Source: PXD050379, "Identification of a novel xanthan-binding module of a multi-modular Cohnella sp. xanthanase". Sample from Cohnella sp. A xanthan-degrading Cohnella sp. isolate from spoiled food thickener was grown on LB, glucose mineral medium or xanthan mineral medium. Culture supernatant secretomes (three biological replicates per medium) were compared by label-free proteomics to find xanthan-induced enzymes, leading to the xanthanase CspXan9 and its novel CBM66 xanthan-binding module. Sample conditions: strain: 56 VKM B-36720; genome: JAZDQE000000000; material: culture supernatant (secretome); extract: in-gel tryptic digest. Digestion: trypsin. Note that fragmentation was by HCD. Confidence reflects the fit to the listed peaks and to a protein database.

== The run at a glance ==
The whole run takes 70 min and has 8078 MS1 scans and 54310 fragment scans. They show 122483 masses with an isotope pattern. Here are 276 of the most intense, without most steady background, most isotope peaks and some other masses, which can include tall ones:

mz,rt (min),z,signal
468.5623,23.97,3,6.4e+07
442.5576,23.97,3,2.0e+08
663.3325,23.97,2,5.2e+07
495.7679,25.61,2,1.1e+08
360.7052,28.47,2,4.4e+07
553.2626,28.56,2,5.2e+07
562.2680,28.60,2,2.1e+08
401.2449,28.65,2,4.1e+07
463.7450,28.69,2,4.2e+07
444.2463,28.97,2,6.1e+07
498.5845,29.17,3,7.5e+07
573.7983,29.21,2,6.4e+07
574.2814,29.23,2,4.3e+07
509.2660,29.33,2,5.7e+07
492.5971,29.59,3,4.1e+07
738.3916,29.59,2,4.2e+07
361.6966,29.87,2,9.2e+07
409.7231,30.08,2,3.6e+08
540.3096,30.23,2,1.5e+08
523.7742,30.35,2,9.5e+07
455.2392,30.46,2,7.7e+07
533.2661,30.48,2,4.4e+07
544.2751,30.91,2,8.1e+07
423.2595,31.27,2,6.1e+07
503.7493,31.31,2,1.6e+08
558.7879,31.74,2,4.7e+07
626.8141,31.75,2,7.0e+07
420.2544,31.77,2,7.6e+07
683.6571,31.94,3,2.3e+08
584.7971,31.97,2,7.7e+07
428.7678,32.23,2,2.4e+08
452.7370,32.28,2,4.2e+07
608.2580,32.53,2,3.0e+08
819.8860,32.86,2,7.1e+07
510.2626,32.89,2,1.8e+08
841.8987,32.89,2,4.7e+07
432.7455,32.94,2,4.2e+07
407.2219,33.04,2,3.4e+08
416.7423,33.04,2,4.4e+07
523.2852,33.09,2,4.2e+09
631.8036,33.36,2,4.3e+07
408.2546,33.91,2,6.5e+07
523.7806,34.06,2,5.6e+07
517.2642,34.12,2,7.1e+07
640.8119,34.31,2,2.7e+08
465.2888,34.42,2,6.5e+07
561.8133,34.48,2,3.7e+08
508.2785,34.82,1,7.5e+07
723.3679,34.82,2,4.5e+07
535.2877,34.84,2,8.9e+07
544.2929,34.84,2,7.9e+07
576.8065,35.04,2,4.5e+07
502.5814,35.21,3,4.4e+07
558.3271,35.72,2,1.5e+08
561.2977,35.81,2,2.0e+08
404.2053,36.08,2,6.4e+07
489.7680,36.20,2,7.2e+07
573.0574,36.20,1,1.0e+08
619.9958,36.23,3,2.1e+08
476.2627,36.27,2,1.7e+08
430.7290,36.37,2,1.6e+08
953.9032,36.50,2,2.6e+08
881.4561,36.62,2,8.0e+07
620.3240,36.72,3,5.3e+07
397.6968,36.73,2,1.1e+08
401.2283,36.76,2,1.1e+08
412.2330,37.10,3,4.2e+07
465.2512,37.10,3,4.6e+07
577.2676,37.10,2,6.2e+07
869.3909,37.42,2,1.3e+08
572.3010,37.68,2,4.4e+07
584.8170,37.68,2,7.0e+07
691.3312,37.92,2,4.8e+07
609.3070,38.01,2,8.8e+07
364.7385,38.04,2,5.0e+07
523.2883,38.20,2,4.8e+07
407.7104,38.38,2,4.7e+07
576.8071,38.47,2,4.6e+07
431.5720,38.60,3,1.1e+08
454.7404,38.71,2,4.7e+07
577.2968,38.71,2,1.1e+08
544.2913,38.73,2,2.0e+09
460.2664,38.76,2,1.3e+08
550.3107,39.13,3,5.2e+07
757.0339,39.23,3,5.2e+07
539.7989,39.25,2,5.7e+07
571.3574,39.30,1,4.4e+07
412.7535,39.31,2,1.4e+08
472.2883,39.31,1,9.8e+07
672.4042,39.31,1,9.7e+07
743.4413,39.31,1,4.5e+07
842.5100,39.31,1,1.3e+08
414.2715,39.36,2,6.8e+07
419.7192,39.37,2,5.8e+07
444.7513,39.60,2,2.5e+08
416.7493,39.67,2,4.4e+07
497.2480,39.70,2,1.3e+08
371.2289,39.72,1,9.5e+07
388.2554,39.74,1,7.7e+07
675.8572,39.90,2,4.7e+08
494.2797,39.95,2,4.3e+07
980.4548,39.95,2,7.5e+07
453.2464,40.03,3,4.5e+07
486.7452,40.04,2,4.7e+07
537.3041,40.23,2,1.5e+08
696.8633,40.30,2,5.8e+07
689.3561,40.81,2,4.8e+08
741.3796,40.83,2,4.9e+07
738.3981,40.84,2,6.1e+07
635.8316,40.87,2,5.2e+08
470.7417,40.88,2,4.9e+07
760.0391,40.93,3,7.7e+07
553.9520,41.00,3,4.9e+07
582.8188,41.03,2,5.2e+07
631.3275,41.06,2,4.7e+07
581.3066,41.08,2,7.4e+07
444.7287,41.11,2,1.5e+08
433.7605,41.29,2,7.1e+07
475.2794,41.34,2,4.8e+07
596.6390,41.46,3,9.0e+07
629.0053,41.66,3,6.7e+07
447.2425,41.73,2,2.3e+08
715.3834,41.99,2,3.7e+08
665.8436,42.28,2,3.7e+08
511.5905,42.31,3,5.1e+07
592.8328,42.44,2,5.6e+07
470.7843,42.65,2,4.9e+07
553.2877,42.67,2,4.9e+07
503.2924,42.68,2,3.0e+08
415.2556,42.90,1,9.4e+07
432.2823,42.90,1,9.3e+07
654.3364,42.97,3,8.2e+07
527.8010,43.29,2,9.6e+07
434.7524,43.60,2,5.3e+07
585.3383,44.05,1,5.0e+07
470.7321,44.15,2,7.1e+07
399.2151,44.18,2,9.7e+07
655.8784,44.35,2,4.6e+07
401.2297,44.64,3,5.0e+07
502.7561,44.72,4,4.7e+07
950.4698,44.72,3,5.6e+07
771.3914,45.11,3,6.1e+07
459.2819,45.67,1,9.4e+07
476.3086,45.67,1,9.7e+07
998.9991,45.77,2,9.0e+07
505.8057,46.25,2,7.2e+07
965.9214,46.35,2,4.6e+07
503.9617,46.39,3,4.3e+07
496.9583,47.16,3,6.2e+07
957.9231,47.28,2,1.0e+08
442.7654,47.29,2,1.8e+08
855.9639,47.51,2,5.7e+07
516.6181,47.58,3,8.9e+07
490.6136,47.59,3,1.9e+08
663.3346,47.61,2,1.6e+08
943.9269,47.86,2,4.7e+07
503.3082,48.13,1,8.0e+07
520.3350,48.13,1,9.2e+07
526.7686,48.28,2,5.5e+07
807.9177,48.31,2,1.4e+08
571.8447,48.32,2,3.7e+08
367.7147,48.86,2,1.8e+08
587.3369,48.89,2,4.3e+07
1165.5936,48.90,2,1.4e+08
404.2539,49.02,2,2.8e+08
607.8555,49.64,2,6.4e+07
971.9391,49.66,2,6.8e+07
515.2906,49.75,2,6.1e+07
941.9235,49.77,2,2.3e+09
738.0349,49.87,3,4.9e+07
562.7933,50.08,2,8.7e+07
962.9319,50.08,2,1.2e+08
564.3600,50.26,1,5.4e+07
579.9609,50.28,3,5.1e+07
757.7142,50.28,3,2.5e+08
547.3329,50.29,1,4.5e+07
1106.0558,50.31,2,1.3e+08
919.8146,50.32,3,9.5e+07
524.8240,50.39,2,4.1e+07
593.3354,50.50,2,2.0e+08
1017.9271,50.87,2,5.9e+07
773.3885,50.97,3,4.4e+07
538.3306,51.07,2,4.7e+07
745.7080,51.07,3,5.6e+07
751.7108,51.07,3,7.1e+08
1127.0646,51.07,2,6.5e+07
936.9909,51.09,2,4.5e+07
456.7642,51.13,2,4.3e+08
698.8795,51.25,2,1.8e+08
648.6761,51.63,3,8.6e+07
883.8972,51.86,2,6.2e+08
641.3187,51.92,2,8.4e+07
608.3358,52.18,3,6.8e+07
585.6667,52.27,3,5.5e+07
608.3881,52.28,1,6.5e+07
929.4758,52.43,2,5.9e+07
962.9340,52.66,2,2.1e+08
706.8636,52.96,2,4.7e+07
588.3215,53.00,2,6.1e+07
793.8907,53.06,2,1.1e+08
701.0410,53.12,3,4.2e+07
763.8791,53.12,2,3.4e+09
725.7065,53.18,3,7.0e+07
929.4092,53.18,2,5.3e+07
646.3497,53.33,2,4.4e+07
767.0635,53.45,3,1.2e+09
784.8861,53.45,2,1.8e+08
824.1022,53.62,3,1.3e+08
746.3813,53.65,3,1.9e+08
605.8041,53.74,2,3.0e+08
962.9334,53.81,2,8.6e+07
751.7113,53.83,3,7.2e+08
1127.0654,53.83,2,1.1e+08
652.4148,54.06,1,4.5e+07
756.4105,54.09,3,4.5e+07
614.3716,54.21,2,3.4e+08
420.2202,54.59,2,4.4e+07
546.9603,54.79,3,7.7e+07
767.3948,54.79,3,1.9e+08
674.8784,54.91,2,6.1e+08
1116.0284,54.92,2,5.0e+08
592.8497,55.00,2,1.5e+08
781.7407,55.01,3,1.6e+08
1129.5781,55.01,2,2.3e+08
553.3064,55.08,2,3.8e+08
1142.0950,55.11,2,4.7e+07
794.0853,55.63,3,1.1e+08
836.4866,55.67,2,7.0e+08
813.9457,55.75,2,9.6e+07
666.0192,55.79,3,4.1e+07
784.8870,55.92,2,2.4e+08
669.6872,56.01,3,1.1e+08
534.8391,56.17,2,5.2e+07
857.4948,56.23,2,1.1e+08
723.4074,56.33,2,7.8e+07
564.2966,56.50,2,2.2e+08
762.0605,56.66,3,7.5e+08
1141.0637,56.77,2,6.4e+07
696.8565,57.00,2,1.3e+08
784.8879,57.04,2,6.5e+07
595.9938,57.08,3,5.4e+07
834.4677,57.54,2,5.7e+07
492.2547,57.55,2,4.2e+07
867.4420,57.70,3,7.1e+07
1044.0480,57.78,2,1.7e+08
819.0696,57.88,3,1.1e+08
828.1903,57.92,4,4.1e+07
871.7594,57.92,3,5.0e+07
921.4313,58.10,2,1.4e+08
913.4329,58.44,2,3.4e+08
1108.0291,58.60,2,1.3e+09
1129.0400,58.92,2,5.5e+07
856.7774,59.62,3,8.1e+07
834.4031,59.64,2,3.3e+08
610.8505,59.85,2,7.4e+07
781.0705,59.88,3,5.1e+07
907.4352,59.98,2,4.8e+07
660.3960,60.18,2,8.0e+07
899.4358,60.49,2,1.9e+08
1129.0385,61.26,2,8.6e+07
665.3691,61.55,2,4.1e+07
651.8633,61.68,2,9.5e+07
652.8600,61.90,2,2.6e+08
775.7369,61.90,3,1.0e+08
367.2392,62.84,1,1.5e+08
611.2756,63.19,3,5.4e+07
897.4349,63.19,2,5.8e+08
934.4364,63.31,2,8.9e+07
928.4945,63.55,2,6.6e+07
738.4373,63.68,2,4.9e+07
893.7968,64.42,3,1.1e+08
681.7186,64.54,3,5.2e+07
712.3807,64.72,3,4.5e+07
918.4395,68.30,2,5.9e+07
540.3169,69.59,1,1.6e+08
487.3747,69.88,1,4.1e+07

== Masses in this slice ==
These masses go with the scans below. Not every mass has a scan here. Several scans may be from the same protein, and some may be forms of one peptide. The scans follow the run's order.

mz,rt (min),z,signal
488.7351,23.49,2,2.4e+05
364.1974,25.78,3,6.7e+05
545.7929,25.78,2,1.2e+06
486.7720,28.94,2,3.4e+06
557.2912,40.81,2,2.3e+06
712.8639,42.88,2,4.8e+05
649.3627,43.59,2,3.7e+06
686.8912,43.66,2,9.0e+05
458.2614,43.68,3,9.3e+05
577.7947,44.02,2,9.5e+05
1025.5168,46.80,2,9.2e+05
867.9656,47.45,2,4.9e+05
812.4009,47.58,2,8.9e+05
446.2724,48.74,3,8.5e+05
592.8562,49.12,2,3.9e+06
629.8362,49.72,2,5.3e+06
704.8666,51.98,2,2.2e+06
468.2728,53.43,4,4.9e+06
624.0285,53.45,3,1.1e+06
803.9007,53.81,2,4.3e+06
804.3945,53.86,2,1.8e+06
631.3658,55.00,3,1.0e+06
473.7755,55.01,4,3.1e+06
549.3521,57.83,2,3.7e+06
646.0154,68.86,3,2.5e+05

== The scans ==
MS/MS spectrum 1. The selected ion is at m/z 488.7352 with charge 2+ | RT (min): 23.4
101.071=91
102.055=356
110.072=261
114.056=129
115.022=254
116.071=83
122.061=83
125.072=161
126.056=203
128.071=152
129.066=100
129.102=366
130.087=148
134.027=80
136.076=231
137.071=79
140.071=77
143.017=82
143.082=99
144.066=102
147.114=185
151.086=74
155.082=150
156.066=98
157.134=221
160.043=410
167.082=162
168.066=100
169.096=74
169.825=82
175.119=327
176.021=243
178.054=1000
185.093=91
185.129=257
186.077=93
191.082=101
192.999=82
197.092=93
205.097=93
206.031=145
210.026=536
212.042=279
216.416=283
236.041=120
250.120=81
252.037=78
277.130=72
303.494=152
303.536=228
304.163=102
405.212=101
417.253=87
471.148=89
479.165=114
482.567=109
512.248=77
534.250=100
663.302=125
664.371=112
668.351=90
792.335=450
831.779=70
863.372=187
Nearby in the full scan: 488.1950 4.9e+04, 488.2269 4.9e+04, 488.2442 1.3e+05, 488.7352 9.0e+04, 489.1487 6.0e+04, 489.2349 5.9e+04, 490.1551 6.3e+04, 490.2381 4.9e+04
Peak identities: 175.119 -> y1 +R, 304.163 -> y2 +E, 405.212 -> y3 +T, 534.250 -> y4 +E, 663.302 -> y5 +E, 792.335 -> y6 +E, 863.372 -> y7 +A, 185.129 -> b2 +LA, 157.134 -> a2, 102.055 -> Imm-E
Interpretation: LAEEETER (prob. 99%)
From: ATP-dependent protease ATP-binding subunit ClpC (clpC, A0ABT6T926, Cohnella hashimotonis)

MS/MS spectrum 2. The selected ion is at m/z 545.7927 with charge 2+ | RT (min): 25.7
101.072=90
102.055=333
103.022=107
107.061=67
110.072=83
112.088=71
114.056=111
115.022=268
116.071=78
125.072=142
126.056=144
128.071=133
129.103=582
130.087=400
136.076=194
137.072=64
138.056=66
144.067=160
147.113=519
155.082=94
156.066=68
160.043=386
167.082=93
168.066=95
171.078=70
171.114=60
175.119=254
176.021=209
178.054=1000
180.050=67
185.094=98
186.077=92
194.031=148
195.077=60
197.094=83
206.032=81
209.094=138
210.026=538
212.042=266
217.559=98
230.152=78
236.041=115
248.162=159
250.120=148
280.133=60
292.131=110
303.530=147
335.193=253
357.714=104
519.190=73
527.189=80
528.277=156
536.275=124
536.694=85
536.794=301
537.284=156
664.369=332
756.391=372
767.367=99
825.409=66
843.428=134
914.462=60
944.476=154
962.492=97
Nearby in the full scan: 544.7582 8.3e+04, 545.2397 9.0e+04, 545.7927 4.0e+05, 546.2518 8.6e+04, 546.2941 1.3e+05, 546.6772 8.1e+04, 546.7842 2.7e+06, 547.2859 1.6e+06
Peak identities: 147.113 -> y1 +K, 248.162 -> y2 +T, 335.193 -> y3 +S, 528.277 -> b4, 756.391 -> b6 +LD, 843.428 -> b7 +S, 944.476 -> b8 +T, 129.103 -> y1-H2O, 130.087 -> y1-NH3, 230.152 -> y2-H2O, 825.409 -> b7-H2O, 536.794 -> precursor-H2O 2+, 537.284 -> precursor-NH3 2+, 102.055 -> Imm-E, 112.088 -> Imm-R-NH3
Interpretation: IREELDSTK (prob. 95%)
From: ATP-dependent protease ATP-binding subunit ClpC (clpC, A0ABT6T926, Cohnella hashimotonis)

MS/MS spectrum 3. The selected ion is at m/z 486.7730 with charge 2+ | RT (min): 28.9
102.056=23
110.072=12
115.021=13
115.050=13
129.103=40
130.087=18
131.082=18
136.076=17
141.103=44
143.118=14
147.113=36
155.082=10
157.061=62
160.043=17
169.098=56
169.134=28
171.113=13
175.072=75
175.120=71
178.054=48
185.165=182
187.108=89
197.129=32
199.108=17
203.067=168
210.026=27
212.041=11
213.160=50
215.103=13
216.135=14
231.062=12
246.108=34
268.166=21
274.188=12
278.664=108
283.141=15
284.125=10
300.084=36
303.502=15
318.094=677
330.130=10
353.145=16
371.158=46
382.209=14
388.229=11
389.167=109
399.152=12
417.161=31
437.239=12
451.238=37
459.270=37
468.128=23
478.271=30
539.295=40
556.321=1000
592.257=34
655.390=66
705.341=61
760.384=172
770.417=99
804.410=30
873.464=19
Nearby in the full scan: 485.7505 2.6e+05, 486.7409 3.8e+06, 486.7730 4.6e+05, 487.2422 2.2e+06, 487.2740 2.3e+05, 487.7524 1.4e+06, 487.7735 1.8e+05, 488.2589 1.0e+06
Peak identities: 147.113 -> y1 +K, 760.384 -> y7, 873.464 -> y8 +I, 437.239 -> y8 2+, 213.160 -> b2 +VI, 129.103 -> y1-H2O, 130.087 -> y1-NH3, 185.165 -> a2, 102.056 -> Imm-E
Interpretation: VIGQEEAVK (prob. 75%); or VLVQEEAGK (prob. 15%)
Different peptides fit this precursor.
From: ATP-dependent protease ATP-binding subunit ClpC (clpC, A0ABT6T926, Cohnella hashimotonis), if the peptide is right

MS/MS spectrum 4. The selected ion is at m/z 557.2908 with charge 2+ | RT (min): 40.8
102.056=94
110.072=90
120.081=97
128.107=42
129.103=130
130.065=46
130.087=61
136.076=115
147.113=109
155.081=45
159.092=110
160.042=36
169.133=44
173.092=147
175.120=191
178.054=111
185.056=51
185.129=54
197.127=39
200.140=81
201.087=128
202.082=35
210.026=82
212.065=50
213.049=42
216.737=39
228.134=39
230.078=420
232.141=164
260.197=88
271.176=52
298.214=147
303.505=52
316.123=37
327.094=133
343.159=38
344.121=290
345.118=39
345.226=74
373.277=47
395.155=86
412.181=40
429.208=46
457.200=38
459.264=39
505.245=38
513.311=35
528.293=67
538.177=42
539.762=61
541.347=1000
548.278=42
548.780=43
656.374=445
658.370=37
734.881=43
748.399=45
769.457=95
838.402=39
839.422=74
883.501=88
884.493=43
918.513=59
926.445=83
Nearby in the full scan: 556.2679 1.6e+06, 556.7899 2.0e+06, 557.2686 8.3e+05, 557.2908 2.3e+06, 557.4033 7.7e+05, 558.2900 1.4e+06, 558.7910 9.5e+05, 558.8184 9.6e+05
Peak identities: 175.120 -> y1 +R, 232.141 -> y2 +G, 345.226 -> y3 +I, 541.347 -> y5 +PV, 271.176 -> y5 2+, 656.374 -> y6 +D, 769.457 -> y7 +I, 883.501 -> y8 +N, 230.078 -> b2 +DN, 344.121 -> b3 +N, 212.065 -> b2-H2O, 213.049 -> b2-NH3, 327.094 -> b3-NH3, 202.082 -> a2, 316.123 -> a3, 548.278 -> precursor-NH3 2+, 169.133 -> int PV-CO, 197.127 -> int PV, 200.140 -> int NI-CO, 228.134 -> int NI, 548.780 -> precursor-NH3 2+ isotope
Interpretation: DNNIDPVIGR picked at isotope +1 (prob. 99%)
From: ATP-dependent protease ATP-binding subunit ClpC (clpC, A0ABT6T926, Cohnella hashimotonis)

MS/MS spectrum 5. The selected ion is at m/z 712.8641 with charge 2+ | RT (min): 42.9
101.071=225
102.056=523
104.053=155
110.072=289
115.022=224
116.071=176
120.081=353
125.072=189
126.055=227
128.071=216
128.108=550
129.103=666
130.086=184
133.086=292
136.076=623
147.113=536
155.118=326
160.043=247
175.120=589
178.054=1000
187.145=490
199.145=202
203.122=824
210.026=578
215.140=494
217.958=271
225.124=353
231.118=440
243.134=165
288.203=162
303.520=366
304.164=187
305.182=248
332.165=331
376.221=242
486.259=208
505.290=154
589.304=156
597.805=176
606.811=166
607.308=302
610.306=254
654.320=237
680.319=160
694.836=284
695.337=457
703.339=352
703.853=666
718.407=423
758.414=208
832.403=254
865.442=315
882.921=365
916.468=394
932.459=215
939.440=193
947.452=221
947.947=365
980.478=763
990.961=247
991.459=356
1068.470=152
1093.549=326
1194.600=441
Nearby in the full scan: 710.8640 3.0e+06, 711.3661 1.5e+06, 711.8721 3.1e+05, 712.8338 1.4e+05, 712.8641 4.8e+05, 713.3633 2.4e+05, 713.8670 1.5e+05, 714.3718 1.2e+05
Peak identities: 147.113 -> y1 +K, 305.182 -> y3 +GT, 376.221 -> y4 +A, 718.407 -> y8, 865.442 -> y9 +M(+15.99), 980.478 -> y10 +D, 1093.549 -> y11 +L, 1194.600 -> y12 +T, 597.805 -> y12 2+, 231.118 -> b2 +VM, 332.165 -> b3 +T, 129.103 -> y1-H2O, 130.086 -> y1-NH3, 916.468 -> y10-CH4SO, 654.320 -> y13-H2O 2+, 203.122 -> a2, 304.164 -> a3, 703.853 -> precursor-H2O 2+, 104.053 -> Imm-M
Interpretation: VMTLDM(+15.99)GSVVAGTK (prob. 99%)
From: ATP-dependent protease ATP-binding subunit ClpC (clpC, A0ABT6T926, Cohnella hashimotonis)

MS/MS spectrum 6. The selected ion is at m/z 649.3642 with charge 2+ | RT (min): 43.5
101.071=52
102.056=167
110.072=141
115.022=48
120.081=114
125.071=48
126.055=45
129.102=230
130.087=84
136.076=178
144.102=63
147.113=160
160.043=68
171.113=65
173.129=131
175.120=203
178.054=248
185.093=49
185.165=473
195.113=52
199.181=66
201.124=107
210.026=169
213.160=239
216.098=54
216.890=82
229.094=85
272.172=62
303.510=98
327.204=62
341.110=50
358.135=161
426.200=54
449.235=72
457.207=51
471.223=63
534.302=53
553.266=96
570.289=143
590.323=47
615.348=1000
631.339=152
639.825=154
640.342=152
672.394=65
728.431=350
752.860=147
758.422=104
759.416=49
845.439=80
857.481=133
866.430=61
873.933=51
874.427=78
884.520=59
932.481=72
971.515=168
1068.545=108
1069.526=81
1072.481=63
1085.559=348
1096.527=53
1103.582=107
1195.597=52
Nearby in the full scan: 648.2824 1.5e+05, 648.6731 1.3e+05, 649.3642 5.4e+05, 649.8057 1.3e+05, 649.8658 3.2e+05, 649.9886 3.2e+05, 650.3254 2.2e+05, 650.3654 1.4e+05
Peak identities: 175.120 -> y1 +R, 615.348 -> y5, 728.431 -> y6 +I, 857.481 -> y7 +E, 971.515 -> y8 +N, 1085.559 -> y9 +N, 213.160 -> b2 +IV, 327.204 -> b3 +N, 570.289 -> b5 +NE, 553.266 -> b5-NH3, 185.165 -> a2, 229.094 -> int NN, 358.135 -> int NNE, 457.207 -> int VNNE, 471.223 -> int NNEI, 102.056 -> Imm-E
Interpretation: IVNNEIPETLR (prob. 99%)
From: ATP-dependent protease ATP-binding subunit ClpC (clpC, A0ABT6T926, Cohnella hashimotonis)

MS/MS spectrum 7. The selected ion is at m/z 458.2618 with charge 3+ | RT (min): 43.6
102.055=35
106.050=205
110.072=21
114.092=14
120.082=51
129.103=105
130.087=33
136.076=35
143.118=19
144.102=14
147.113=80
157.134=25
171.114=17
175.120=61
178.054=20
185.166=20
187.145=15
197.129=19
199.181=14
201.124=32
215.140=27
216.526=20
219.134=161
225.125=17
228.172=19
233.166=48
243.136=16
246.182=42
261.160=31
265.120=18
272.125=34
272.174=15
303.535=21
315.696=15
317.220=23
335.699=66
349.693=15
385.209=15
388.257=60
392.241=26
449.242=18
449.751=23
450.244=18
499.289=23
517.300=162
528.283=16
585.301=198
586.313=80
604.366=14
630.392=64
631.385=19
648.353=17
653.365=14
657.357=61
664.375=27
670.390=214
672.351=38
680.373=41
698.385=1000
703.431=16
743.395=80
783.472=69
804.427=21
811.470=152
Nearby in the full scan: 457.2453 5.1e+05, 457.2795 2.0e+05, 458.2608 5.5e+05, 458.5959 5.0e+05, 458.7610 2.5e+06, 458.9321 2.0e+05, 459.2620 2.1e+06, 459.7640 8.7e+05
Peak identities: 147.113 -> y1 +K, 246.182 -> y2 +V, 317.220 -> y3 +A, 388.257 -> y4 +A, 517.300 -> y5 +E, 315.696 -> y6 2+ +I, 228.172 -> b2 +VK, 743.395 -> b7, 129.103 -> y1-H2O, 130.087 -> y1-NH3, 499.289 -> y5-H2O, 102.055 -> Imm-E
Interpretation: VKITDDAIEAAVK (prob. 99%)
From: ATP-dependent protease ATP-binding subunit ClpC (clpC, A0ABT6T926, Cohnella hashimotonis)

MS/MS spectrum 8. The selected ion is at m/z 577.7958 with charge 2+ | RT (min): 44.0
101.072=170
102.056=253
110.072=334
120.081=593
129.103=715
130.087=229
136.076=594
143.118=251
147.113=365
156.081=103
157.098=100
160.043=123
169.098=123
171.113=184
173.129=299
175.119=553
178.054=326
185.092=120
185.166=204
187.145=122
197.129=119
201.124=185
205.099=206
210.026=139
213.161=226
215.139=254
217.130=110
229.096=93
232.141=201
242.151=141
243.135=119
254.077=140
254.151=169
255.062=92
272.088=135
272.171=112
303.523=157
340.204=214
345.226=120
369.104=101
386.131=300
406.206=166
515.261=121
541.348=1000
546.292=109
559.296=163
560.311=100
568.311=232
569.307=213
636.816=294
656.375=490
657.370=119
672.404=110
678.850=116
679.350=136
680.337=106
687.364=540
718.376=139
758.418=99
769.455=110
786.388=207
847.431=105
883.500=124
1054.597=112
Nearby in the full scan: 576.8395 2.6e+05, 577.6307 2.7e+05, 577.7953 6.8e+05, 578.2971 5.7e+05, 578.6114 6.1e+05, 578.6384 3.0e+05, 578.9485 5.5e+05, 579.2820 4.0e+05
Peak identities: 175.119 -> y1 +R, 232.141 -> y2 +G, 345.226 -> y3 +I, 541.348 -> y5 +PV, 656.375 -> y6 +D, 769.455 -> y7 +I, 883.500 -> y8 +N, 272.088 -> b2 +(+42.01)-DN, 386.131 -> b3 +N, 254.077 -> b2-H2O, 255.062 -> b2-NH3, 369.104 -> b3-NH3
Interpretation: (+42.01)-DNNIDPVIGR (prob. 75%)
From: ATP-dependent protease ATP-binding subunit ClpC (clpC, A0ABT6T926, Cohnella hashimotonis), if the peptide is right

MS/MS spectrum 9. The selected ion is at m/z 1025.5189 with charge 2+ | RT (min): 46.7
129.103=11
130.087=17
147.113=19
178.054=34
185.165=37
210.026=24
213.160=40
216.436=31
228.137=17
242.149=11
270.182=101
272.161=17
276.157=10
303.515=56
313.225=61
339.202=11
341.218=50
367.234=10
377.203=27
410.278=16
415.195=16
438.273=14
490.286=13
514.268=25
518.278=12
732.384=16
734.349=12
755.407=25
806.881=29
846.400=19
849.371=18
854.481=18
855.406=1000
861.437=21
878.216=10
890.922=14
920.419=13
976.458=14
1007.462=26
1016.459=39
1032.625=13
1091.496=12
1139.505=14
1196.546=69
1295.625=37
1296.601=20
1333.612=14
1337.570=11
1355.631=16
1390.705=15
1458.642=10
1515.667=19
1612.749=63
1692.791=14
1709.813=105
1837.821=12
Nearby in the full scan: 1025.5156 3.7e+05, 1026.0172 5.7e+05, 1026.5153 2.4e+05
Peak identities: 147.113 -> y1 +K, 276.157 -> y2 +E, 377.203 -> y3 +T, 490.286 -> y4 +L, 732.384 -> y7 +GGQ, 861.437 -> y8 +E, 976.458 -> y9 +D, 1139.505 -> y10 +Y, 1196.546 -> y11 +G, 1295.625 -> y12 +V, 1612.749 -> y15 +PGY, 806.881 -> y15 2+, 1709.813 -> y16 +P, 855.406 -> y16 2+, 890.922 -> y17 2+ +A, 213.160 -> b2 +LV, 270.182 -> b3 +G, 341.218 -> b4 +A, 438.273 -> b5 +P, 755.407 -> b8 +PGY, 854.481 -> b9 +V, 129.103 -> y1-H2O, 130.087 -> y1-NH3, 1692.791 -> y16-NH3, 846.400 -> y16-H2O 2+, 185.165 -> a2, 313.225 -> a4, 410.278 -> a5, 228.137 -> int VGA, 242.149 -> int QL, 415.195 -> int PPGY, 514.268 -> int PPGYV
Interpretation: LVGAPPGYVGYDEGGQLTEK (prob. 99%)
From: ATP-dependent protease ATP-binding subunit ClpC (clpC, A0ABT6T926, Cohnella hashimotonis)

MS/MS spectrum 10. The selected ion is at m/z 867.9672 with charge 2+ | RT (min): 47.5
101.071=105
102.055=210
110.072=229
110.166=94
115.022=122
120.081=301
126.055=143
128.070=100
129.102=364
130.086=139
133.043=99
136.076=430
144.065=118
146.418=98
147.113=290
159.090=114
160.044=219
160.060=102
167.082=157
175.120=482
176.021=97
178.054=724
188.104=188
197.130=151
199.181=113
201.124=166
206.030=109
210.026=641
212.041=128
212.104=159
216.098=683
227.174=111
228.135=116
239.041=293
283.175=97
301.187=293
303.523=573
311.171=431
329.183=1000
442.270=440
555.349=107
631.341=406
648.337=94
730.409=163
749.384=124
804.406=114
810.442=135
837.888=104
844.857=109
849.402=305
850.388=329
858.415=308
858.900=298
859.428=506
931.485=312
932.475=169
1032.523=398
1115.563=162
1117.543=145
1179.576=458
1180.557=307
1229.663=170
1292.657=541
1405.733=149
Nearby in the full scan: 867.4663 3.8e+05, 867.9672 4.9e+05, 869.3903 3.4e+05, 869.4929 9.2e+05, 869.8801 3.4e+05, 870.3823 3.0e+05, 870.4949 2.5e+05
Peak identities: 147.113 -> y1 +K, 631.341 -> y6, 730.409 -> y7 +V, 931.485 -> y9 +SN, 1032.523 -> y10 +T, 1179.576 -> y11 +M(+15.99), 1292.657 -> y12 +I, 1405.733 -> y13 +I, 810.442 -> y15 2+ +TL, 216.098 -> b2 +NT, 329.183 -> b3 +L, 442.270 -> b4 +I, 555.349 -> b5 +I, 129.102 -> y1-H2O, 130.086 -> y1-NH3, 1115.563 -> y11-CH4SO, 311.171 -> b3-H2O, 188.104 -> a2, 301.187 -> a3, 228.135 -> int VGA, 101.071 -> Imm-Q
Interpretation: NTLIIM(+15.99)TSNVGADQIK picked at isotope +1 (prob. 99%)
From: ATP-dependent protease ATP-binding subunit ClpC (clpC, A0ABT6T926, Cohnella hashimotonis)

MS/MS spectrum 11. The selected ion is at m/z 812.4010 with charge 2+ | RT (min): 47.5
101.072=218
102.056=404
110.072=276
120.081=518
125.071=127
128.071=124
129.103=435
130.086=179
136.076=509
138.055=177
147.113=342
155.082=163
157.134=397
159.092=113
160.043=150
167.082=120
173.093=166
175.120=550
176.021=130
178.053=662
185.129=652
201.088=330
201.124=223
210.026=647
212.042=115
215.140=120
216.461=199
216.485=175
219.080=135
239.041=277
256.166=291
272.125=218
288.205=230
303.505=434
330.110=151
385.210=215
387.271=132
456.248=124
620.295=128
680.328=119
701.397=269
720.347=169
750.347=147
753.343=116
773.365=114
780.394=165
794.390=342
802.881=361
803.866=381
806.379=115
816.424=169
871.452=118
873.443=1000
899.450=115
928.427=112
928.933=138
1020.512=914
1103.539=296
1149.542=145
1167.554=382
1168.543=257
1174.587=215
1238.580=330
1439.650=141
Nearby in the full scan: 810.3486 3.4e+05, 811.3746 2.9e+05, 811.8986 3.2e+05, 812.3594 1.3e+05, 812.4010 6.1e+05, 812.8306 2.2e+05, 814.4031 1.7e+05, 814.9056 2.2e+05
Peak identities: 175.120 -> y1 +R, 288.205 -> y2 +I, 387.271 -> y3 +V, 701.397 -> y6 +ENA, 816.424 -> y7 +D, 873.443 -> y8 +G, 1020.512 -> y9 +F, 1167.554 -> y10 +M(+15.99), 1238.580 -> y11 +A, 185.129 -> b2 +AL, 256.166 -> b3 +A, 385.210 -> b4 +E, 456.248 -> b5 +A, 750.347 -> b7 +M(+15.99)F, 1149.542 -> y10-H2O, 1174.587 -> y11-CH4SO, 157.134 -> a2, 802.881 -> precursor-H2O 2+, 272.125 -> int AEA, 102.056 -> Imm-E, 120.081 -> Imm-F
Interpretation: ALAEAM(+15.99)FGDENAVIR picked at isotope +1 (prob. 65%); or AIAEAM(+15.99)FGDENAVIR picked at isotope +1 (prob. 30%)
Leucine and isoleucine cannot be told apart here.
From: ATP-dependent protease ATP-binding subunit ClpC (clpC, A0ABT6T926, Cohnella hashimotonis)

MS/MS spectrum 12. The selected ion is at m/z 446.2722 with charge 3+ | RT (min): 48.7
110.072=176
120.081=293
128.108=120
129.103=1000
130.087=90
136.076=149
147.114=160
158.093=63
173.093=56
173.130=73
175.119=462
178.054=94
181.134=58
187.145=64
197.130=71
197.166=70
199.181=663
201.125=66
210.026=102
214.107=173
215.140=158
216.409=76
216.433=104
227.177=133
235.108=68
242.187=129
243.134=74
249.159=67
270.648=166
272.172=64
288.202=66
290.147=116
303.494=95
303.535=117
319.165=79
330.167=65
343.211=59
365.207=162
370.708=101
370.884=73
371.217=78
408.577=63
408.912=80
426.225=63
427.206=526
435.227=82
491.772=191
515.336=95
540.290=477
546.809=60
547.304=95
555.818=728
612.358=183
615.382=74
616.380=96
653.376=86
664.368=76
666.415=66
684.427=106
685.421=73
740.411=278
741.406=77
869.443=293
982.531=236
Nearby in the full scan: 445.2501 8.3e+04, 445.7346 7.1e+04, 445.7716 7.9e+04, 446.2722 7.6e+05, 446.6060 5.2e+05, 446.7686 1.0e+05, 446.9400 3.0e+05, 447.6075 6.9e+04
Peak identities: 175.119 -> y1 +R, 290.147 -> y2 +D, 427.206 -> y3 +H, 214.107 -> y3 2+, 540.290 -> y4 +L, 270.648 -> y4 2+, 653.376 -> y5 +I, 740.411 -> y6 +S, 370.708 -> y6 2+, 869.443 -> y7 +E, 435.227 -> y7 2+, 982.531 -> y8 +L, 491.772 -> y8 2+, 555.818 -> y9 2+ +K, 370.884 -> y9 3+, 612.358 -> y10 2+ +L, 408.577 -> y10 3+, 227.177 -> b2 +LL, 684.427 -> b6, 158.093 -> y1-NH3, 426.225 -> y7-H2O 2+, 546.809 -> y9-H2O 2+, 547.304 -> y9-NH3 2+, 666.415 -> b6-H2O, 515.336 -> b9-H2O 2+, 199.181 -> a2, 173.130 -> int SI-CO, 201.125 -> int SI, 215.140 -> int LE-CO, 242.187 -> int LK, 243.134 -> int LE, 330.167 -> int LES, 110.072 -> Imm-H, 371.217 -> y9 3+ isotope, 408.912 -> y10 3+ isotope
Interpretation: LLKLESILHDR (prob. 99%)
From: ATP-dependent protease ATP-binding subunit ClpC (clpC, A0ABT6T926, Cohnella hashimotonis)

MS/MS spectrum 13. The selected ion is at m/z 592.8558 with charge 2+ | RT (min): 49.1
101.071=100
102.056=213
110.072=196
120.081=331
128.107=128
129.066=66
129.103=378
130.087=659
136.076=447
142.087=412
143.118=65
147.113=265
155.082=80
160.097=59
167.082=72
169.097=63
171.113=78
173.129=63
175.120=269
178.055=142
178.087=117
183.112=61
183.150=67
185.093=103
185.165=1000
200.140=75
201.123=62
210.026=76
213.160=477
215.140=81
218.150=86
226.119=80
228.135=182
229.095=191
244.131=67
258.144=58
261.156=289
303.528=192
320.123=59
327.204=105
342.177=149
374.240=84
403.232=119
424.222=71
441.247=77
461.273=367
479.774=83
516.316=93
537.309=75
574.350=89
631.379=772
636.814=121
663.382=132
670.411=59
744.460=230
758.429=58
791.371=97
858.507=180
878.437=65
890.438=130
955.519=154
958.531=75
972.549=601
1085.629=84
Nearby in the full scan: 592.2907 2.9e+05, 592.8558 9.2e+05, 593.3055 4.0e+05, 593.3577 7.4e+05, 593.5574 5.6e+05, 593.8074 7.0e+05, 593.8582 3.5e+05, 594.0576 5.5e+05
Peak identities: 147.113 -> y1 +K, 261.156 -> y2 +N, 374.240 -> y3 +L, 461.273 -> y4 +S, 631.379 -> y6 +GI, 744.460 -> y7 +L, 858.507 -> y8 +N, 972.549 -> y9 +N, 1085.629 -> y10 +L, 213.160 -> b2 +VL, 327.204 -> b3 +N, 441.247 -> b4 +N, 129.103 -> y1-H2O, 130.087 -> y1-NH3, 244.131 -> y2-NH3, 955.519 -> y9-NH3, 424.222 -> b4-NH3, 537.309 -> b5-NH3, 185.165 -> a2, 143.118 -> int LG-CO, 171.113 -> int LG, 173.129 -> int IS-CO, 183.112 -> int IS-H2O, 200.140 -> int LN-CO, 201.123 -> int IS, 228.135 -> int LN, 229.095 -> int NN, 258.144 -> int GIS, 342.177 -> int LNN
Interpretation: VLNNLGISLNK (prob. 99%)
From: ATP-dependent protease ATP-binding subunit ClpC (clpC, A0ABT6T926, Cohnella hashimotonis)

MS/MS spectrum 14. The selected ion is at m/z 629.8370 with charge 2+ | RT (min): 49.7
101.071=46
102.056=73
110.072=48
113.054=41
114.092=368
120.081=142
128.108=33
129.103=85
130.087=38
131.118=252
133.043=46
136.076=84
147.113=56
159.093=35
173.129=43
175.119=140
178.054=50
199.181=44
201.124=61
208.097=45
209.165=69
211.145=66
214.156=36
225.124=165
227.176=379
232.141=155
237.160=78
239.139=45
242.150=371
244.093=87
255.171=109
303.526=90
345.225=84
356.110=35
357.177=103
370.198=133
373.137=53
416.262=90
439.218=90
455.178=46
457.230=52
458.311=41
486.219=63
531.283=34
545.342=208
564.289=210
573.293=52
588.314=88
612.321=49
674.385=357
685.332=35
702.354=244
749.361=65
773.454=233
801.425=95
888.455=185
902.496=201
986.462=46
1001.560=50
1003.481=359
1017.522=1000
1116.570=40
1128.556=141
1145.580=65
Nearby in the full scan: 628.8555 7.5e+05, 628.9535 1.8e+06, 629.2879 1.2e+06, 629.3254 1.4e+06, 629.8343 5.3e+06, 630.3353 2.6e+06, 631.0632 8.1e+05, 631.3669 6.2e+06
Peak identities: 175.119 -> y1 +R, 232.141 -> y2 +G, 345.225 -> y3 +I, 458.311 -> y4 +L, 545.342 -> y5 +S, 674.385 -> y6 +E, 773.454 -> y7 +V, 902.496 -> y8 +E, 1017.522 -> y9 +D, 1145.580 -> y10 +Q, 573.293 -> y10 2+, 242.150 -> b2 +IQ, 357.177 -> b3 +D, 486.219 -> b4 +E, 1128.556 -> y10-NH3, 564.289 -> y10-H2O 2+, 225.124 -> b2-NH3, 214.156 -> a2, 173.129 -> int SL-CO, 199.181 -> int LI-CO, 201.124 -> int SL, 227.176 -> int LI, 244.093 -> int QD, 373.137 -> int QDE, 101.071 -> Imm-Q, 102.056 -> Imm-E
Interpretation: IQDEVESLIGR (prob. 99%)
From: ATP-dependent protease ATP-binding subunit ClpC (clpC, A0ABT6T926, Cohnella hashimotonis)

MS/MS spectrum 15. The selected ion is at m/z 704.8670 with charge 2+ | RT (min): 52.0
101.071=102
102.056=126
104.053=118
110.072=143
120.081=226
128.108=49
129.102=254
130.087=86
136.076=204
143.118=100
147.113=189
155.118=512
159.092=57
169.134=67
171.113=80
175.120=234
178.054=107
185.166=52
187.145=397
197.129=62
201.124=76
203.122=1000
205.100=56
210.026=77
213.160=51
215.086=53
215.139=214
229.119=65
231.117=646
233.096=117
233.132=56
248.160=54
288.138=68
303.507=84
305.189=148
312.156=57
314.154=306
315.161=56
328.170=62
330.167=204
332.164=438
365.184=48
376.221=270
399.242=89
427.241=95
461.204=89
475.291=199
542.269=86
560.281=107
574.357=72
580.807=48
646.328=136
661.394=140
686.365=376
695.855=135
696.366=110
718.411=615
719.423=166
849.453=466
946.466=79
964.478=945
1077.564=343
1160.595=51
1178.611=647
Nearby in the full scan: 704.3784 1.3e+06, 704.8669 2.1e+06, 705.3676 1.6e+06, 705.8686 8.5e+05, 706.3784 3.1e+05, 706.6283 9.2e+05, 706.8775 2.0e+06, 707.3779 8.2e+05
Against scan 5, the neutral mass is about 15.99 Da lighter. Recurring here: scan 5's b2, b3, y1, y4 and y8. Shifted by that mass: that scan's y9 to 849.453, y10 to 964.478, y11 to 1077.564, y12 to 1178.611.
Peak identities: 147.113 -> y1 +K, 248.160 -> y2 +T, 376.221 -> y4 +AG, 475.291 -> y5 +V, 574.357 -> y6 +V, 661.394 -> y7 +S, 718.411 -> y8 +G, 849.453 -> y9 +M, 964.478 -> y10 +D, 1077.564 -> y11 +L, 1178.611 -> y12 +T, 231.117 -> b2 +VM, 332.164 -> b3 +T, 560.281 -> b5 +LD, 129.102 -> y1-H2O, 130.087 -> y1-NH3, 946.466 -> y10-H2O, 1160.595 -> y12-H2O, 580.807 -> y12-H2O 2+, 646.328 -> y13-H2O 2+, 314.154 -> b3-H2O, 427.241 -> b4-H2O, 542.269 -> b5-H2O, 203.122 -> a2, 695.855 -> precursor-H2O 2+, 143.118 -> int VA-CO, 171.113 -> int VA, 187.145 -> int TL-CO, 197.129 -> int TL-H2O, 201.124 -> int LD-CO, 205.100 -> int MT-CO, 215.086 -> int MT-H2O, 215.139 -> int TL, 229.119 -> int LD, 233.096 -> int MT, 312.156 -> int TLD-H2O, 330.167 -> int TLD, 104.053 -> Imm-M
Interpretation: VMTLDMGSVVAGTK (prob. 99%)
From: ATP-dependent protease ATP-binding subunit ClpC (clpC, A0ABT6T926, Cohnella hashimotonis)

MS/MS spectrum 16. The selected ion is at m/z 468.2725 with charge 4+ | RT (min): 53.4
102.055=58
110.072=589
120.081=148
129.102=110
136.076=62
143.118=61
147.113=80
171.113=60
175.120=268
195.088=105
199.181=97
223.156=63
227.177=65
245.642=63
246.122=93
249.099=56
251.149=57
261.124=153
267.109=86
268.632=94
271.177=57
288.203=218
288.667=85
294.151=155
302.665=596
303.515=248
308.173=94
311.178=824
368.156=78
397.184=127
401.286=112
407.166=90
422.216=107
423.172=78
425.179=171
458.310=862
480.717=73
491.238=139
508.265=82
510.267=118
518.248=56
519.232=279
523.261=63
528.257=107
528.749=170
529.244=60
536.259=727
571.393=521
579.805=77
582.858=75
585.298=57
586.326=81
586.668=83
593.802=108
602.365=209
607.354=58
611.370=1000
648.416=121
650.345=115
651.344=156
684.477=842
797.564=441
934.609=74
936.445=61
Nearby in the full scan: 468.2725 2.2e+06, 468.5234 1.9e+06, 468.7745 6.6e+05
Peak identities: 175.120 -> y1 +R, 288.203 -> y2 +I, 401.286 -> y3 +L, 458.310 -> y4 +G, 571.393 -> y5 +L, 684.477 -> y6 +L, 797.564 -> y7 +I, 582.858 -> y10 2+ +TEH, 611.370 -> y11 2+ +G, 171.113 -> b2 +LG, 308.173 -> b3 +H, 422.216 -> b4 +N, 536.259 -> b5 +N, 268.632 -> b5 2+, 936.445 -> b9, 593.802 -> b11 2+ +HI, 650.345 -> b12 2+ +L, 271.177 -> y2-NH3, 602.365 -> y11-H2O 2+, 518.248 -> b5-H2O, 519.232 -> b5-NH3, 528.257 -> b10-H2O 2+, 528.749 -> b10-NH3 2+, 143.118 -> a2, 508.265 -> a5, 195.088 -> int GH, 199.181 -> int IL-CO, 223.156 -> int HI-CO, 227.177 -> int IL, 249.099 -> int EH-H2O, 251.149 -> int HI, 267.109 -> int EH, 368.156 -> int TEH, 423.172 -> int GHNN, 425.179 -> int GTEH, 102.055 -> Imm-E, 110.072 -> Imm-H
Interpretation: LGHNNIGTEHILLGLIR (prob. 99%)
From: ATP-dependent protease ATP-binding subunit ClpC (clpC, A0ABT6T926, Cohnella hashimotonis)

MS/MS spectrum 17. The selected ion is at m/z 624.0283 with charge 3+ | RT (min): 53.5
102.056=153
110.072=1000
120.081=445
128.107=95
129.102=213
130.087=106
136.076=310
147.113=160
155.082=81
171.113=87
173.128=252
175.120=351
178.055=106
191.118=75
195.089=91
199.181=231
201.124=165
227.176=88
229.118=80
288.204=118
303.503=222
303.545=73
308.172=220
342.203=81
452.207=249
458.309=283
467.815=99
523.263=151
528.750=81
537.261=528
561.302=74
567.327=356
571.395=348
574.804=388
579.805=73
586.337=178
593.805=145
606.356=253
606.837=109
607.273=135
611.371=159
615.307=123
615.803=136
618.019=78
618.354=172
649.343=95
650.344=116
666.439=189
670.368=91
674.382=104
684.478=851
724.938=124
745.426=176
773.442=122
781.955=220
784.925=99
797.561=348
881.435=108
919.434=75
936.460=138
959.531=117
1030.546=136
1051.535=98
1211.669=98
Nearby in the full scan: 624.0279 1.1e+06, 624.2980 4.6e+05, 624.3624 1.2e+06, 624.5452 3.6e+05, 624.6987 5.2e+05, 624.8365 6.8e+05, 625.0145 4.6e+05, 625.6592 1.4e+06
The same neutral mass as scan 16, in a different charge state and at about the same time. Recurring here: scan 16's b12 2+, y1, y2, y4, y5, y6, y7 and y11 2+.
Peak identities: 175.120 -> y1 +R, 288.204 -> y2 +I, 458.309 -> y4 +GL, 571.395 -> y5 +L, 684.478 -> y6 +L, 797.561 -> y7 +I, 467.815 -> y8 2+ +H, 611.371 -> y11 2+ +GTE, 724.938 -> y13 2+ +NI, 781.955 -> y14 2+ +N, 567.327 -> y15 3+ +H, 586.337 -> y16 3+ +G, 171.113 -> b2 +LG, 308.172 -> b3 +H, 649.343 -> b6 +NNI, 936.460 -> b9 +GTE, 537.261 -> b10 2+ +H, 593.805 -> b11 2+ +I, 650.344 -> b12 2+ +L, 773.442 -> y14-NH3 2+, 919.434 -> b9-NH3, 528.750 -> b10-NH3 2+, 618.019 -> precursor-H2O 3+, 618.354 -> precursor-NH3 3+, 195.089 -> int GH, 199.181 -> int IL-CO, 227.176 -> int IL, 102.056 -> Imm-E, 110.072 -> Imm-H
Interpretation: LGHNNIGTEHILLGLIR (prob. 99%)
From: ATP-dependent protease ATP-binding subunit ClpC (clpC, A0ABT6T926, Cohnella hashimotonis)

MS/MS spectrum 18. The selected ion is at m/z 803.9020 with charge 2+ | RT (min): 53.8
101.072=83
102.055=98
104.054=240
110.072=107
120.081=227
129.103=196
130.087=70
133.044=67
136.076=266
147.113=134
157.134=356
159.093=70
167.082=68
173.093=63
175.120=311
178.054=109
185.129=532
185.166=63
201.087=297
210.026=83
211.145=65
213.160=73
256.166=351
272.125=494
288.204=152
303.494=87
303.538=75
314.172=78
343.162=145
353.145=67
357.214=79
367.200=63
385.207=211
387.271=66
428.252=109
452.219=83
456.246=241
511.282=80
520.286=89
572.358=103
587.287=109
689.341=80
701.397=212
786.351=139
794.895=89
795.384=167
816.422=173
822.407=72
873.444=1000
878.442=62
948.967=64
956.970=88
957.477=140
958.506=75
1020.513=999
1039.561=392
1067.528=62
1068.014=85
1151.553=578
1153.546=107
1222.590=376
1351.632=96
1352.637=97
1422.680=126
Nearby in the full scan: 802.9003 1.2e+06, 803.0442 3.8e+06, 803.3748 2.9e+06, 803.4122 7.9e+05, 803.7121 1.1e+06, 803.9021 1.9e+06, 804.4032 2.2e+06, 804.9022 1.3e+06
Peak identities: 175.120 -> y1 +R, 288.204 -> y2 +I, 387.271 -> y3 +V, 572.358 -> y5 +NA, 701.397 -> y6 +E, 816.422 -> y7 +D, 873.444 -> y8 +G, 1020.513 -> y9 +F, 1151.553 -> y10 +M, 1222.590 -> y11 +A, 1351.632 -> y12 +E, 1422.680 -> y13 +A, 185.129 -> b2 +AI, 256.166 -> b3 +A, 385.207 -> b4 +E, 456.246 -> b5 +A, 587.287 -> b6 +M, 367.200 -> b4-H2O, 157.134 -> a2, 357.214 -> a4, 428.252 -> a5, 794.895 -> precursor-H2O 2+, 795.384 -> precursor-NH3 2+, 173.093 -> int AE-CO, 185.166 -> int VI-CO, 201.087 -> int AE, 213.160 -> int VI, 272.125 -> int AEA, 314.172 -> int IAE, 102.055 -> Imm-E, 104.054 -> Imm-M, 120.081 -> Imm-F, 1352.637 -> y12 isotope
Interpretation: AIAEAMFGDENAVIR (prob. 50%); or ALAEAMFGDENAVIR (prob. 50%)
Leucine and isoleucine cannot be told apart here.
From: ATP-dependent protease ATP-binding subunit ClpC (clpC, A0ABT6T926, Cohnella hashimotonis)

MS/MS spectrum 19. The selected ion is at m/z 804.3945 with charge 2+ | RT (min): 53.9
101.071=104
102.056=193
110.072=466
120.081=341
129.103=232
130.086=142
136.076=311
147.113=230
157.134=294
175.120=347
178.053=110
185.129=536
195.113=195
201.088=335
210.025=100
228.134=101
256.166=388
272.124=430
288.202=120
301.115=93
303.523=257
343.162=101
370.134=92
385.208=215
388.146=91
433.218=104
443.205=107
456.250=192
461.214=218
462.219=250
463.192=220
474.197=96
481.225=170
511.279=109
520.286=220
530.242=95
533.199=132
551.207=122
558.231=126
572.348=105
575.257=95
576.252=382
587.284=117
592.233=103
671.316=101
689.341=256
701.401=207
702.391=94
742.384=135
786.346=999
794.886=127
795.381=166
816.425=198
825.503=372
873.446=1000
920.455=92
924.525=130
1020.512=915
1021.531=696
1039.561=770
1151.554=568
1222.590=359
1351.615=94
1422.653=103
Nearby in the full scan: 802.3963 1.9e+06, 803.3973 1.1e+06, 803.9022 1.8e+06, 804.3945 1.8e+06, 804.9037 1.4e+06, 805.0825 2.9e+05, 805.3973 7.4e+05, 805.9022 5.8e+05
Peak identities: 175.120 -> y1 +R, 288.202 -> y2 +I, 572.348 -> y5 +NAV, 701.401 -> y6 +E, 816.425 -> y7 +D, 873.446 -> y8 +G, 1020.512 -> y9 +F, 1151.554 -> y10 +M, 1222.590 -> y11 +A, 1351.615 -> y12 +E, 1422.653 -> y13 +A, 185.129 -> b2 +AL, 256.166 -> b3 +A, 385.208 -> b4 +E, 456.250 -> b5 +A, 587.284 -> b6 +M, 157.134 -> a2, 794.886 -> precursor-H2O 2+, 795.381 -> precursor-NH3 2+, 272.124 -> int AEA, 102.056 -> Imm-E, 120.081 -> Imm-F
Interpretation: ALAEAMFGDENAVIR picked at isotope +1 (prob. 60%); or AIAEAMFGDENAVIR picked at isotope +1 (prob. 30%)
Leucine and isoleucine cannot be told apart here.
From: ATP-dependent protease ATP-binding subunit ClpC (clpC, A0ABT6T926, Cohnella hashimotonis)

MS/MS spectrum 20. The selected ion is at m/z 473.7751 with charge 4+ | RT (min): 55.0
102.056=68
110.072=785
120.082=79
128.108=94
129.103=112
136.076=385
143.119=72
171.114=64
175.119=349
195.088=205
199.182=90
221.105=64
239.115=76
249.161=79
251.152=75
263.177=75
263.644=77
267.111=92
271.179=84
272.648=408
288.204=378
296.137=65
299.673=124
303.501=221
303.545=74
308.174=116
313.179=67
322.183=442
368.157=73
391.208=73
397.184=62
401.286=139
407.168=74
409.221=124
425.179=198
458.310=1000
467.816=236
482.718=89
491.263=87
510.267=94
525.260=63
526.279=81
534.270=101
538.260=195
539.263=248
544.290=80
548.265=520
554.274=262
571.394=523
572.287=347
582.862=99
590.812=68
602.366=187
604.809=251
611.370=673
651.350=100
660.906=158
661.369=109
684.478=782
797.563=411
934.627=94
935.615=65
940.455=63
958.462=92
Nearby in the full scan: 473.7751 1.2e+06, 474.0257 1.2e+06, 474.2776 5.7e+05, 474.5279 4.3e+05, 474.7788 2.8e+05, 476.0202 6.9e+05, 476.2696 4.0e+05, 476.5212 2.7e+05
Peak identities: 175.119 -> y1 +R, 288.204 -> y2 +I, 401.286 -> y3 +L, 458.310 -> y4 +G, 571.394 -> y5 +L, 684.478 -> y6 +L, 797.563 -> y7 +I, 934.627 -> y8 +H, 467.816 -> y8 2+, 582.862 -> y10 2+ +TE, 611.370 -> y11 2+ +G, 660.906 -> y12 2+ +V, 171.114 -> b2 +LG, 308.174 -> b3 +H, 409.221 -> b4 +T, 572.287 -> b5 +Y, 958.462 -> b9, 548.265 -> b10 2+ +H, 604.809 -> b11 2+ +I, 271.179 -> y2-NH3, 602.366 -> y11-H2O 2+, 391.208 -> b4-H2O, 554.274 -> b5-H2O, 940.455 -> b9-H2O, 539.263 -> b10-H2O 2+, 143.119 -> a2, 544.290 -> a5, 195.088 -> int GH, 221.105 -> int HT-H2O, 239.115 -> int HT, 251.152 -> int HI, 267.111 -> int EH, 296.137 -> int GHT, 368.157 -> int TEH, 425.179 -> int GTEH, 102.056 -> Imm-E, 110.072 -> Imm-H, 136.076 -> Imm-Y
Interpretation: LGHTYVGTEHILLGLIR (prob. 99%)
From: ATP-dependent protease ATP-binding subunit ClpC (clpC, A0ABT6T926, Cohnella hashimotonis)

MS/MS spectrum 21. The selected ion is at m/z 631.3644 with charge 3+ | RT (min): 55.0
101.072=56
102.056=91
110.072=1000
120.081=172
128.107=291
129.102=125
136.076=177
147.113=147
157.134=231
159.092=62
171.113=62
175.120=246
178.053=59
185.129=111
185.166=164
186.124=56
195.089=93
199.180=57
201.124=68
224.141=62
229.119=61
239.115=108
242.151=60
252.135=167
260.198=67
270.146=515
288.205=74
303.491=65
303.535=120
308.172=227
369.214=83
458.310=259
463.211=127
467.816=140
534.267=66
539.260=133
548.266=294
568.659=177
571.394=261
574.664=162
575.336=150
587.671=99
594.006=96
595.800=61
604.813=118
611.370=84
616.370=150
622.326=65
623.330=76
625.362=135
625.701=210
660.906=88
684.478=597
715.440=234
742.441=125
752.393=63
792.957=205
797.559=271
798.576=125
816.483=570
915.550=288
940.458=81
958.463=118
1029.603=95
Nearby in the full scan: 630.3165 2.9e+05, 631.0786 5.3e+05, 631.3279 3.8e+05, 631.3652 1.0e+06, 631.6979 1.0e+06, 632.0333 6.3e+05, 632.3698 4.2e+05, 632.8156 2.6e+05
The same neutral mass as scan 20, in a different charge state and at about the same time. Recurring here: scan 20's y2, y4, y5, y6, y7, y8 2+, y11 2+ and y12 2+.
Peak identities: 175.120 -> y1 +R, 288.205 -> y2 +I, 458.310 -> y4 +GL, 571.394 -> y5 +L, 684.478 -> y6 +L, 797.559 -> y7 +I, 467.816 -> y8 2+ +H, 611.370 -> y11 2+ +GTE, 660.906 -> y12 2+ +V, 742.441 -> y13 2+ +Y, 792.957 -> y14 2+ +T, 574.664 -> y15 3+ +H, 171.113 -> b2 +LG, 308.172 -> b3 +H, 958.463 -> b9, 548.266 -> b10 2+ +H, 604.813 -> b11 2+ +I, 940.458 -> b9-H2O, 539.260 -> b10-H2O 2+, 595.800 -> b11-H2O 2+, 625.362 -> precursor-H2O 3+, 195.089 -> int GH, 239.115 -> int HT, 102.056 -> Imm-E, 110.072 -> Imm-H, 136.076 -> Imm-Y, 625.701 -> precursor-H2O 3+ isotope
Interpretation: LGHTYVGTEHILLGLIR (prob. 99%)
From: ATP-dependent protease ATP-binding subunit ClpC (clpC, A0ABT6T926, Cohnella hashimotonis)

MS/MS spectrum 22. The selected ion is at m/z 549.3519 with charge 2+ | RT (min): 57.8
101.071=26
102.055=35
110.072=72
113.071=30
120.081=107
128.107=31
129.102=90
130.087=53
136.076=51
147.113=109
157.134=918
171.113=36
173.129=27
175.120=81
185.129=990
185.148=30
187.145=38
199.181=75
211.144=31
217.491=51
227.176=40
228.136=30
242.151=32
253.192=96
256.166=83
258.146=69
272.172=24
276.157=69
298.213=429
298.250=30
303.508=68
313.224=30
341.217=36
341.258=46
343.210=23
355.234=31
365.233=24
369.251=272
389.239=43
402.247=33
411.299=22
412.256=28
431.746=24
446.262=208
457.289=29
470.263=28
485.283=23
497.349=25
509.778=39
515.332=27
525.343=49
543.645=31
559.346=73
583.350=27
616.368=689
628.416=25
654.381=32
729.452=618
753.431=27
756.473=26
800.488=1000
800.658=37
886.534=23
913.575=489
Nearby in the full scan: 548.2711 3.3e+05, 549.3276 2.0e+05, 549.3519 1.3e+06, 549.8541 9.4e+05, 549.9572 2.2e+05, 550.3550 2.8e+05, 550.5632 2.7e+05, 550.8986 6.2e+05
Peak identities: 147.113 -> y1 +K, 276.157 -> y2 +E, 389.239 -> y3 +L, 446.262 -> y4 +G, 559.346 -> y5 +L, 616.368 -> y6 +G, 729.452 -> y7 +L, 365.233 -> y7 2+, 800.488 -> y8 +A, 913.575 -> y9 +I, 457.289 -> y9 2+, 185.129 -> b2 +AL, 298.213 -> b3 +I, 369.251 -> b4 +A, 129.102 -> y1-H2O, 130.087 -> y1-NH3, 258.146 -> y2-H2O, 157.134 -> a2, 341.258 -> a4, 171.113 -> int LG, 199.181 -> int LI-CO, 227.176 -> int LI, 228.136 -> int GLG, 242.151 -> int ALG, 341.217 -> int LGLG, 355.234 -> int IALG, 411.299 -> int LIAL, 102.055 -> Imm-E
Interpretation: ALIALGLGLEK (prob. 99%)
From: ATP-dependent protease ATP-binding subunit ClpC (clpC, A0ABT6T926, Cohnella hashimotonis)

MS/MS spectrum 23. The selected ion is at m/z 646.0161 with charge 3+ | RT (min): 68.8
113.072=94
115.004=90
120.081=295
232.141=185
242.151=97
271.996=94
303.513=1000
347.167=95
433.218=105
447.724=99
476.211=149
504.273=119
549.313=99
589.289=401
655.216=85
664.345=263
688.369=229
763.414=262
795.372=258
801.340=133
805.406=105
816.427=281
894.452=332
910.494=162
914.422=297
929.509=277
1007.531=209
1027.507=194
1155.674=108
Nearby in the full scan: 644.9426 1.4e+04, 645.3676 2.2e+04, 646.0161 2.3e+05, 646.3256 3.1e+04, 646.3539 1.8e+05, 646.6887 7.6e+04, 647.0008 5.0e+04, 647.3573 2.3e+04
Peak identities: 232.141 -> y2 +GR, 347.167 -> y3 +D, 476.211 -> y4 +E, 589.289 -> y5 +L, 688.369 -> y6 +V, 816.427 -> y7 +Q, 929.509 -> y8 +L, 795.372 -> b7, 894.452 -> b8 +V, 447.724 -> b8 2+, 1007.531 -> b9 +L, 504.273 -> b9 2+, 242.151 -> int LQ, 120.081 -> Imm-F
Interpretation: AHPEVFNVLLQVLEDGR (prob. 99%)
From: ATP-dependent protease ATP-binding subunit ClpC (clpC, A0ABT6T926, Cohnella hashimotonis)

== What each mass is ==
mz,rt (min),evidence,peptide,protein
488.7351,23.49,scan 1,LAEEETER,clpC
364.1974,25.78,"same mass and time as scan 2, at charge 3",IREELDSTK,clpC
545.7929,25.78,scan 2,IREELDSTK,clpC
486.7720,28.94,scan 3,VIGQEEAVK (uncertain),"clpC, if the peptide is right"
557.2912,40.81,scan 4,DNNIDPVIGR picked at isotope +1,clpC
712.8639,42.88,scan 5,VMTLDM(+15.99)GSVVAGTK,clpC
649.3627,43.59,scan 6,IVNNEIPETLR,clpC
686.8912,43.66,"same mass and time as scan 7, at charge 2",VKITDDAIEAAVK,clpC
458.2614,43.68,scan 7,VKITDDAIEAAVK,clpC
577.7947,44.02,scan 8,(+42.01)-DNNIDPVIGR (uncertain),"clpC, if the peptide is right"
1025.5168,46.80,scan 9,LVGAPPGYVGYDEGGQLTEK,clpC
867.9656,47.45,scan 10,NTLIIM(+15.99)TSNVGADQIK picked at isotope +1,clpC
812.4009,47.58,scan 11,ALAEAM(+15.99)FGDENAVIR picked at isotope +1 (I or L uncertain),clpC
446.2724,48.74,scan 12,LLKLESILHDR,clpC
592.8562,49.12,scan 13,VLNNLGISLNK,clpC
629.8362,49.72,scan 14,IQDEVESLIGR,clpC
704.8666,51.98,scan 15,VMTLDMGSVVAGTK,clpC
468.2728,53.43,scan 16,LGHNNIGTEHILLGLIR,clpC
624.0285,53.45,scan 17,LGHNNIGTEHILLGLIR,clpC
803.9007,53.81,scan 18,AIAEAMFGDENAVIR (I or L uncertain),clpC
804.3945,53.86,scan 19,ALAEAMFGDENAVIR picked at isotope +1 (I or L uncertain),clpC
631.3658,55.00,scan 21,LGHTYVGTEHILLGLIR,clpC
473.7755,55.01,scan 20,LGHTYVGTEHILLGLIR,clpC
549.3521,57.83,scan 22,ALIALGLGLEK,clpC
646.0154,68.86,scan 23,AHPEVFNVLLQVLEDGR,clpC

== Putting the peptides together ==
- Scans 1, 2, 4, 5, 6, 7, 9, 10, 11, 12, 13, 14, 15, 16, 17, 18, 19, 20, 21, 22 and 23: 17 peptides of ATP-dependent protease ATP-binding subunit ClpC (clpC, A0ABT6T926, Cohnella hashimotonis). These scans cover residues 24-40, 49-70, 98-114, 123-133, 176-185, 225-235, 239-252, 364-376, 449-457, 491-509, 557-571, 586-605, 622-638 and 651-666 of its 822 residues. Scans 3 and 8 may belong here too.